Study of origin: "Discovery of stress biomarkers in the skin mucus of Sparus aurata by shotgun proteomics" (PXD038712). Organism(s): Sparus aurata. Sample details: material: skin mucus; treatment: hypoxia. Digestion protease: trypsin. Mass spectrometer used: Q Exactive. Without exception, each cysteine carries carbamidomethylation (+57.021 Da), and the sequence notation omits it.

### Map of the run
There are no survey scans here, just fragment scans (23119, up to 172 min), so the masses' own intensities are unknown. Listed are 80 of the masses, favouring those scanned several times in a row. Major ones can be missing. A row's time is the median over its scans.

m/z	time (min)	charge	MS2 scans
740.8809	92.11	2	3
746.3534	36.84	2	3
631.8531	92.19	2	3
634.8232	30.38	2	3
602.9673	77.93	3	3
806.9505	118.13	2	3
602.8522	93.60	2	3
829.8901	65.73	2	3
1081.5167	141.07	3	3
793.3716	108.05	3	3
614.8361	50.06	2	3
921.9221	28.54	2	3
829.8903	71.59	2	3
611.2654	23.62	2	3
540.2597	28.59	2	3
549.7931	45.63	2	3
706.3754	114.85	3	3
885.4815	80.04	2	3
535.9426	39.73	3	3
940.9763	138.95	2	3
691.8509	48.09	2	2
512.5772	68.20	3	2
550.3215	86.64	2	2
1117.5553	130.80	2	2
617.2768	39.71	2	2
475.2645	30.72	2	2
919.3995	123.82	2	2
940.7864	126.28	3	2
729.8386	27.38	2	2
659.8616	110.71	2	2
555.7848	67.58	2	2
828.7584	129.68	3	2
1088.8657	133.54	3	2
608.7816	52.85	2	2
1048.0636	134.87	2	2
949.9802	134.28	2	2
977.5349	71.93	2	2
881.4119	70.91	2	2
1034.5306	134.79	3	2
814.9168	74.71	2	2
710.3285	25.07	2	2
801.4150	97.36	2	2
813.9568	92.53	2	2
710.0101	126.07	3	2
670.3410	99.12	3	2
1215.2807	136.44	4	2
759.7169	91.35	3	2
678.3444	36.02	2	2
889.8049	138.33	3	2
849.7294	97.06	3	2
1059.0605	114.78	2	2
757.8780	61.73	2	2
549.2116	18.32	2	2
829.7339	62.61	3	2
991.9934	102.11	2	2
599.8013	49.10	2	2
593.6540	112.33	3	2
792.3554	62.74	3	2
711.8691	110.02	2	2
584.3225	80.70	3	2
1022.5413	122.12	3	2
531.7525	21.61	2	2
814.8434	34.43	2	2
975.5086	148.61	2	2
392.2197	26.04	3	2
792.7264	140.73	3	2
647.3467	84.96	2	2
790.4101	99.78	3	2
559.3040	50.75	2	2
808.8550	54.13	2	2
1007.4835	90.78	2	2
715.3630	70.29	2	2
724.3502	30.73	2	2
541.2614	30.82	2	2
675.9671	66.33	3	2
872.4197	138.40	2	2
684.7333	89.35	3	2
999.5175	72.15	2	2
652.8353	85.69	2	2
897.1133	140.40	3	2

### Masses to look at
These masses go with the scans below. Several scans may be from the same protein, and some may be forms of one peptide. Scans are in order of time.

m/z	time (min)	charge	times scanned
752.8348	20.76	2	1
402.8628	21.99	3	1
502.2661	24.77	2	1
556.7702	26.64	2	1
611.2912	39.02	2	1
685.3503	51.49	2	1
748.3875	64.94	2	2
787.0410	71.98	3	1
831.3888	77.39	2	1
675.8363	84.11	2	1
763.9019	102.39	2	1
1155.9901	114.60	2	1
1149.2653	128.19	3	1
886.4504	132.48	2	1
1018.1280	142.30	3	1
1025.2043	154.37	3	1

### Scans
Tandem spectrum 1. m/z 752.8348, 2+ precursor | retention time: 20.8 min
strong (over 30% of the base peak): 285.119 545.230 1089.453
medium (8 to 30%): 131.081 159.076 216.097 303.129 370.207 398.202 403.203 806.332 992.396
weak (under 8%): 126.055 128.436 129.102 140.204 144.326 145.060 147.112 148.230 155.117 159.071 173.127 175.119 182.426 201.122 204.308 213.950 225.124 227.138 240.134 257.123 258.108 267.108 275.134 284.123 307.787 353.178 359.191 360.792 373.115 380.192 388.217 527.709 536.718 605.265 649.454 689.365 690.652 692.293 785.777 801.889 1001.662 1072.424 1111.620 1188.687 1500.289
Marked peaks: 175.119: y1+ +R | 403.203: y3+ +NN | 605.265: y5+ +SD | 692.293: y6+ +S | 806.332: y7+ +N | 992.396: y9+ +GE | 1089.453: y10+ +P | 545.230: y10++ | 159.076: b2+ +SA | 216.097: b3+ +G | 303.129: b4+ +S | 1072.424: y10-NH3+ | 536.718: y10-NH3++ | 285.119: b4-H2O+ | 398.202: b5-H2O+ | 131.081: a2+ | 275.134: a4+ | 145.060: int GS | 173.127: int SI-CO | 201.122: int SI | 284.123: int PGE
Peptide: SAGSIPGENSSDNNR (confidence 0.99)
Source protein: REL proto-oncogene, NF-kB subunit (REL, A0A671VLY6)

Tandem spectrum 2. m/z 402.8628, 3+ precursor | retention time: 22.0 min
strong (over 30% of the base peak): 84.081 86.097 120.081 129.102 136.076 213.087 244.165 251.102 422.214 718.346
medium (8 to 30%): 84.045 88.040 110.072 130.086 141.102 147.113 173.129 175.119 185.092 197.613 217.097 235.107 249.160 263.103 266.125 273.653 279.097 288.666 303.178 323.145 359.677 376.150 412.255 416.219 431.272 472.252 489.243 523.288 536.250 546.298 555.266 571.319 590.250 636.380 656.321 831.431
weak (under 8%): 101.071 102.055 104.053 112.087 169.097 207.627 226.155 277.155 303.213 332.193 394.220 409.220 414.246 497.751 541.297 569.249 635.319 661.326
Marked peaks: 147.113: y1+ +K | 303.213: y2+ +R | 431.272: y3+ +Q | 546.298: y4+ +D | 273.653: y4++ | 661.326: y5+ +D | 718.346: y6+ +G | 359.677: y6++ | 831.431: y7+ +L | 416.219: y7++ | 497.751: y8++ +Y | 555.266: y9++ +D | 213.087: b2+ +PD | 376.150: b3+ +Y | 129.102: y1-H2O+ | 130.086: y1-NH3+ | 414.246: y3-NH3+ | 207.627: y3-NH3++ | 185.092: a2+ | 249.160: int YL-CO | 251.102: int DY-CO | 277.155: int YL | 279.097: int DY | 84.045: imm Q-NH3 | 84.081: imm K-NH3 | 86.097: imm L/I | 88.040: imm D | 101.071: imm Q | 112.087: imm R-NH3 | 136.076: imm Y
Peptide: PDYLGDDQRK (confidence 0.99)
Source protein: 26S proteasome regulatory subunit 7 (PSMC2, A0A671YF28)

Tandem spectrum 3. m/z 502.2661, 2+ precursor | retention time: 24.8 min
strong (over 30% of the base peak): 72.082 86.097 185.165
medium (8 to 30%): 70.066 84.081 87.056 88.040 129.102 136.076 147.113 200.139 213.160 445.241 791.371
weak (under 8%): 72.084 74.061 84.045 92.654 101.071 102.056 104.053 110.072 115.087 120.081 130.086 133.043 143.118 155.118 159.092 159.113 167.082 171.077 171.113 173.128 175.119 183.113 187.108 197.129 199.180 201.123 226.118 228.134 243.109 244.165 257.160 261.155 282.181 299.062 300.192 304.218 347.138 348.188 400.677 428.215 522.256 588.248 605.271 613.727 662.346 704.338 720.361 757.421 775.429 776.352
Marked peaks: 147.113: y1+ +K | 261.155: y2+ +N | 348.188: y3+ +S | 445.241: y4+ +P | 605.271: y5+ +C | 704.338: y6+ +V | 791.371: y7+ +S | 213.160: b2+ +VL | 300.192: b3+ +S | 129.102: y1-H2O+ | 130.086: y1-NH3+ | 428.215: y4-NH3+ | 588.248: y5-NH3+ | 282.181: b3-H2O+ | 185.165: a2+ | 159.113: int SV-CO | 173.128: int LS-CO | 183.113: int LS-H2O | 187.108: int SV | 201.123: int LS | 347.138: int SVC | 70.066: imm P | 72.082: imm V | 84.081: imm K-NH3 | 86.097: imm L/I | 87.056: imm N | 133.043: imm C(cam)
Peptide: VLSVCPSNK (confidence 0.99)
Source protein: Junction plakoglobin a (JUP, A0A671TTF4)

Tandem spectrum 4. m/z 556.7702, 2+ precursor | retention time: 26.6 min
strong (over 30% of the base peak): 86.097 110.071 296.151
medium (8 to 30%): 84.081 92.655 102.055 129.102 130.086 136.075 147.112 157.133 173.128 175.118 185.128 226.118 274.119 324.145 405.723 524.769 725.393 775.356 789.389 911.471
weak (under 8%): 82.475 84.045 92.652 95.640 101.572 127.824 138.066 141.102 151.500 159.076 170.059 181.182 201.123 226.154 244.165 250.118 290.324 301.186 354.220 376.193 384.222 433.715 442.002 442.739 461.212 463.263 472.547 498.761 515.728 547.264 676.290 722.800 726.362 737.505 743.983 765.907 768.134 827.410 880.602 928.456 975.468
Marked peaks: 147.112: y1+ +K | 244.165: y2+ +P | 301.186: y3+ +G | 789.389: y8+ | 975.468: y9+ +W | 324.145: b2+ +HW | 129.102: y1-H2O+ | 130.086: y1-NH3+ | 226.154: y2-H2O+ | 384.222: y4-CH4SO+ | 725.393: y8-CH4SO+ | 911.471: y9-CH4SO+ | 296.151: a2+ | 524.769: prec-CH4SO++ | 84.081: imm K-NH3 | 86.097: imm L/I | 110.071: imm H
Peptide: HWGGNIM[Oxidation]GPK (confidence 0.99)
Source protein: 60S ribosomal protein L7a (RPL7A, A0A671W8S7)

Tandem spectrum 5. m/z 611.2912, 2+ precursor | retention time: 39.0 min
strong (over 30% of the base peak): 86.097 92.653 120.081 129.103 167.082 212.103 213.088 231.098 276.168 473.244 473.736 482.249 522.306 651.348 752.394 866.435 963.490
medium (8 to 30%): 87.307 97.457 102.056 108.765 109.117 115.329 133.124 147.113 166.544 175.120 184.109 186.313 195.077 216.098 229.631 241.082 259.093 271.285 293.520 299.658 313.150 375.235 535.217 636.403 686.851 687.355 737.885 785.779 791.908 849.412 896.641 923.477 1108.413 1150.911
Marked peaks: 175.120: y1+ +R | 276.168: y2+ +T | 375.235: y3+ +V | 522.306: y4+ +F | 651.348: y5+ +E | 752.394: y6+ +T | 866.435: y7+ +N | 963.490: y8+ +P | 482.249: y8++ | 259.093: b2+ +EE | 849.412: y7-NH3+ | 473.244: y8-H2O++ | 473.736: y8-NH3++ | 241.082: b2-H2O+ | 102.056: a1+ | 231.098: a2+ | 184.109: int PN-CO | 212.103: int PN | 216.098: int NT | 313.150: int PNT | 120.081: imm F
Peptide: EEPNTEFVTR (confidence 0.99)
Source protein: Junction plakoglobin a (JUP, A0A671TTF4)

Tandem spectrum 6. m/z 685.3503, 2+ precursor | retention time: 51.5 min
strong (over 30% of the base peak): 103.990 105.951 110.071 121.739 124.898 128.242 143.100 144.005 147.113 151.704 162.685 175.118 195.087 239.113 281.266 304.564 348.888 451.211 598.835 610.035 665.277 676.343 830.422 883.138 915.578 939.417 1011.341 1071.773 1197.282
Marked peaks: none made
Peptide: unidentified

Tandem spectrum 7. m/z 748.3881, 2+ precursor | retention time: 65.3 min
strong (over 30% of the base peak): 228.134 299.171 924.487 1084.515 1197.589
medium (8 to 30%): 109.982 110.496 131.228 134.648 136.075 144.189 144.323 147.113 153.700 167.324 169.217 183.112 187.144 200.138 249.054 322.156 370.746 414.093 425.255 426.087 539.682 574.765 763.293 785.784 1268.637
Marked peaks: 924.487: y8+ | 1084.515: y9+ +C | 1197.589: y10+ +L | 1268.637: y11+ +A | 228.134: b2+ +NL | 299.171: b3+ +A | 200.138: a2+
Peptide: NLALCPENQAPLR (confidence 0.90)
Source protein: Junction plakoglobin a (JUP, A0A671TTF4)

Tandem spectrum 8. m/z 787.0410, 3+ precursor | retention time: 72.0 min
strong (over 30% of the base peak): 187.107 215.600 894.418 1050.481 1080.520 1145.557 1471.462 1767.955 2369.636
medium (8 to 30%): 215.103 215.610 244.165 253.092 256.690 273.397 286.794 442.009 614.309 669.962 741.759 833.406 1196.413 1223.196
Marked peaks: 894.418: y7+ | 1080.520: y9+ +SV | 215.103: b2+ +VD | 1050.481: b10+ | 614.309: y5-H2O+ | 187.107: a2+
Peptide: VDSPSQHGLETQSVFDEDLQK (confidence 0.60)
Source protein: Protein phosphatase 1 regulatory subunit 21 (PPP1R21, A0A671YQL8), if the peptide is right

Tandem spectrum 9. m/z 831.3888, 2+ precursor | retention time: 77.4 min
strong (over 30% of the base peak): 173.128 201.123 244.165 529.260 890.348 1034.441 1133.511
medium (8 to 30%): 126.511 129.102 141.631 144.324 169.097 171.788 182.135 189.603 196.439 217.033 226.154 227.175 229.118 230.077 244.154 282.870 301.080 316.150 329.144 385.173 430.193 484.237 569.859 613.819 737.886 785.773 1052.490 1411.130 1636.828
Marked peaks: 244.165: y2+ +PK | 1034.441: y9+ | 1133.511: y10+ +V | 201.123: b2+ +SL | 316.150: b3+ +D | 430.193: b4+ +N | 529.260: b5+ +V | 129.102: y1-H2O+ | 226.154: y2-H2O+ | 173.128: a2+ | 229.118: int LD | 230.077: int DN | 329.144: int DNV
Peptide: SLDNVVEDNMSVDPK (confidence 0.90)
Source protein: Vigilin (HDLBP, A0A671VJ82)

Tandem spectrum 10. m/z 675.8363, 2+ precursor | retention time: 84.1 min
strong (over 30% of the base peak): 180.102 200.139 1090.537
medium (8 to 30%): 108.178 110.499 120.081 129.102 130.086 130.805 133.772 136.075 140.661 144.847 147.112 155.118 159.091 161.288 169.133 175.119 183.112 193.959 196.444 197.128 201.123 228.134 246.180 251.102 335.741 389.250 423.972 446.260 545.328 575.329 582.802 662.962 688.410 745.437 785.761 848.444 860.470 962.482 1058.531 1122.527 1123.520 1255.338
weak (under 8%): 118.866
Marked peaks: 175.119: y1+ +R | 389.250: y3+ +TL | 575.329: y4+ +W | 688.410: y5+ +L | 848.444: y6+ +C | 962.482: y7+ +N | 1090.537: y8+ +Q | 197.128: b2-CH4SO+ | 159.091: imm W
Peptide: LM[Oxidation]QNCLWTLR (confidence 0.99)
Source protein: Junction plakoglobin a (JUP, A0A671TTF4)
Probable co-eluting peptide: NLDM[Oxidation]DSIVAEVK (2+, m/z 675.33): 147.112: y1+ | 228.134: b2+ | 246.180: y2+ | 446.260: y4+ | 545.328: y5+ | 860.470: y8+ | 1122.527: y10+

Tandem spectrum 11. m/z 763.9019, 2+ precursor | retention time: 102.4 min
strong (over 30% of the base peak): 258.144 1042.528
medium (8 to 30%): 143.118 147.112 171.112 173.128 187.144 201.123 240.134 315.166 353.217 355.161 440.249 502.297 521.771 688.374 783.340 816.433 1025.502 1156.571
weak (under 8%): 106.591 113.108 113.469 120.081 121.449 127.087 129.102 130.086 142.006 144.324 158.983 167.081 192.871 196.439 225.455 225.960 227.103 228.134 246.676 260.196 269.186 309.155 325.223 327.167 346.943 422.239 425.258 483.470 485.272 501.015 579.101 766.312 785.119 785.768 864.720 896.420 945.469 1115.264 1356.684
Marked peaks: 147.112: y1+ +K | 260.196: y2+ +L | 502.297: y4+ +NQ | 688.374: y5+ +W | 816.433: y6+ +Q | 945.469: y7+ +E | 1042.528: y8+ +P | 521.771: y8++ | 1156.571: y9+ +N | 1356.684: y11+ +SL | 171.112: b2+ +GI | 258.144: b3+ +S | 485.272: b5+ +LN | 1025.502: b9+ | 129.102: y1-H2O+ | 130.086: y1-NH3+ | 240.134: b3-H2O+ | 353.217: b4-H2O+ | 143.118: a2+ | 173.128: int IS-CO | 201.123: int IS | 227.103: int PE | 228.134: int LN | 315.166: int SLN | 355.161: int PEQ | 783.340: int PEQWNQ
Peptide: GISLNPEQWNQLK (confidence 0.99)
Source protein: Activated RNA polymerase II transcriptional coactivator p15 (sub1, A0A671VEF8)

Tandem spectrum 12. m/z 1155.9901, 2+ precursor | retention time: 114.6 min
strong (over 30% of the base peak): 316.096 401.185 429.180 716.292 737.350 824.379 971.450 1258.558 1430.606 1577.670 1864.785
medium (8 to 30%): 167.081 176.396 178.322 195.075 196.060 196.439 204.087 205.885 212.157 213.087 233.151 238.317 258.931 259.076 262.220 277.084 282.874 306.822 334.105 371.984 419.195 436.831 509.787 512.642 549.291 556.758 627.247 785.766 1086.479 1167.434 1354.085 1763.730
Marked peaks: 549.291: y5+ | 737.350: y7+ +GM | 824.379: y8+ +S | 971.450: y9+ +F | 1086.479: y10+ +D | 1258.558: y12+ +TA | 1430.606: y14+ +GD | 1577.670: y15+ +F | 1763.730: y17+ +DA | 1864.785: y18+ +T | 277.084: b2+ +EM[Oxidation] | 334.105: b3+ +G | 213.087: b2-CH4SO+ | 259.076: b2-H2O+ | 316.096: b3-H2O+ | 429.180: b4-H2O+ | 716.292: b7-H2O+ | 419.195: int M[Oxidation]GIT
Peptide: EM[Oxidation]GITDAFGDTADFSGMSSEVK (confidence 0.99)
Source protein: Serpin peptidase inhibitor, clade A (alpha-1 antiproteinase, antitrypsin), member 1 (SERPINA4, A0A671VHN9)

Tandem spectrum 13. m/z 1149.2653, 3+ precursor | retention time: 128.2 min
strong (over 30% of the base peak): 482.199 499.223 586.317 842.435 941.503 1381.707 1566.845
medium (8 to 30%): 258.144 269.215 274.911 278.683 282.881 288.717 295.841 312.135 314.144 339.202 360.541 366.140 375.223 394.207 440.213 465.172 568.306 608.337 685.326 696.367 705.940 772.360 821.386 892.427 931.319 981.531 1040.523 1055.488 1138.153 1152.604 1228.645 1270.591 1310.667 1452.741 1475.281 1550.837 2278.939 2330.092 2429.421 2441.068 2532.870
Marked peaks: 375.223: y3+ +VEK | 586.317: y5+ +PN | 842.435: y8+ +GAQ | 941.503: y9+ +V | 1228.645: y12+ +SSL | 1566.845: y15+ +PQL | 499.223: b6+ | 821.386: b10+ | 892.427: b11+ +A | 1055.488: b12+ +Y | 1270.591: b14+ +QS | 258.144: y2-H2O+ | 568.306: y5-H2O+ | 696.367: y6-H2O+ | 482.199: b6-NH3+ | 314.144: int ANAG | 339.202: int PQL | 394.207: int PPGAA | 440.213: int PNVE
Peptide: NANAGAPPGAAYQSPLGLSAAPQLSSLVGAQPNVEK (confidence 0.90)
Source protein: 2-oxoglutarate dehydrogenase complex component E1 (OGDH, A0A671TLU4)

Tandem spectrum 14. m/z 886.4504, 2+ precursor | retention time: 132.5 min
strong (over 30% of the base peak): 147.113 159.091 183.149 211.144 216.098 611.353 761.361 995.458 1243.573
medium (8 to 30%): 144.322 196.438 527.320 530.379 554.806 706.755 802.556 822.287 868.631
Marked peaks: 147.113: y1+ +K | 761.361: y6+ | 995.458: y8+ +SF | 1243.573: y10+ +TF | 211.144: b2+ +LP | 611.353: b6-H2O+ | 183.149: a2+
Peptide: LPLGFTFSFPCQQTK with an M+1 precursor (confidence 0.90)
Source protein: Hexokinase-2 (hk2, A0A671Y8X4)

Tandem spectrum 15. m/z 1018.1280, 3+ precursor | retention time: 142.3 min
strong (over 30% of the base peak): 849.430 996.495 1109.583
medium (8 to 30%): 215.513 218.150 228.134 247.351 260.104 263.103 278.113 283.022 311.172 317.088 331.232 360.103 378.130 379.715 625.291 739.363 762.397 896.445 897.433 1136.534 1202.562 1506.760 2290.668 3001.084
Marked peaks: 218.150: y2+ +AK | 331.232: y3+ +L | 762.397: y7+ | 849.430: y8+ +S | 996.495: y9+ +F | 1109.583: y10+ +L | 625.291: b6-H2O+ | 739.363: b7-NH3+ | 896.445: b9-H2O+ | 897.433: b9-NH3+ | 228.134: int NI | 263.103: int DF | 278.113: int NY | 360.103: int DDE | 378.130: int DFD
Peptide: QETLGNISAMNYDFDDELFSNTSELAK (confidence 0.60)
Source protein: a variant or close relative of non-specific serine/threonine protein kinase (DAPK1, A0A671WWT6), if the peptide is right

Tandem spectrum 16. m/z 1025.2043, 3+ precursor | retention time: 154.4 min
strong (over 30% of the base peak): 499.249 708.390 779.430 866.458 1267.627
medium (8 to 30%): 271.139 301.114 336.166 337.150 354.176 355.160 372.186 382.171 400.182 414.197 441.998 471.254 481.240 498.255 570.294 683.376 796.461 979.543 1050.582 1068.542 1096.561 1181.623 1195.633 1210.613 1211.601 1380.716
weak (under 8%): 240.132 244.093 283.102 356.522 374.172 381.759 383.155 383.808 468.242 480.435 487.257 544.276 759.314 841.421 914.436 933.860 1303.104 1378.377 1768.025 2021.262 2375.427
Marked peaks: 498.255: y4+ | 708.390: y6+ +PL | 779.430: y7+ +A | 866.458: y8+ +S | 979.543: y9+ +L | 1050.582: y10+ +A | 1210.613: y11+ +C | 1267.627: y12+ +G | 1380.716: y13+ +L | 244.093: b2+ +EN | 301.114: b3+ +G | 400.182: b4+ +V | 499.249: b5+ +V | 1068.542: b10+ | 1181.623: b11+ +I | 283.102: b3-H2O+ | 382.171: b4-H2O+ | 383.155: b4-NH3+ | 481.240: b5-H2O+ | 372.186: a4+ | 471.254: a5+ | 271.139: int NGV | 374.172: int IME | 414.197: int LGQD | 487.257: int IMEI | 570.294: int PVIME | 683.376: int PVIMEI
Peptide: ENGVVPVIMEILGQDVLGCALSAPLTSYK (confidence 0.99)
Source protein: Leucine--tRNA ligase, cytoplasmic (LARS1, A0A671UWT6)

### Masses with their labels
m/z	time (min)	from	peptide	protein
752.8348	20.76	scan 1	SAGSIPGENSSDNNR	REL
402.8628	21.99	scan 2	PDYLGDDQRK	PSMC2
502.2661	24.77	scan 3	VLSVCPSNK	JUP
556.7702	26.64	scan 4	HWGGNIM[Oxidation]GPK	RPL7A
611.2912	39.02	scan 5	EEPNTEFVTR	JUP
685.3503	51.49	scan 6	unknown	-
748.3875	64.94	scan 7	NLALCPENQAPLR	JUP
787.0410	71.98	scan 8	VDSPSQHGLETQSVFDEDLQK (uncertain)	PPP1R21, if the peptide is right
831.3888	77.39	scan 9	SLDNVVEDNMSVDPK	HDLBP
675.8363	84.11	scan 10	LM[Oxidation]QNCLWTLR	JUP
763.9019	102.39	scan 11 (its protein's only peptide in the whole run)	GISLNPEQWNQLK	sub1 (rests on one peptide)
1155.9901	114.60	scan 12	EM[Oxidation]GITDAFGDTADFSGMSSEVK	SERPINA4
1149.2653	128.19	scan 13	NANAGAPPGAAYQSPLGLSAAPQLSSLVGAQPNVEK	OGDH
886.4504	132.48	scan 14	LPLGFTFSFPCQQTK with an M+1 precursor	hk2
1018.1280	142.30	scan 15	QETLGNISAMNYDFDDELFSNTSELAK (uncertain)	a variant or close relative of DAPK1, if the peptide is right
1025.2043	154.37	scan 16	ENGVVPVIMEILGQDVLGCALSAPLTSYK	LARS1

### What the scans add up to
- Scans 3, 5, 7 and 10: 4 peptides of Junction plakoglobin a (JUP, A0A671TTF4). These scans cover residues 59-68, 324-332, 355-364 and 494-506 of its 724 residues.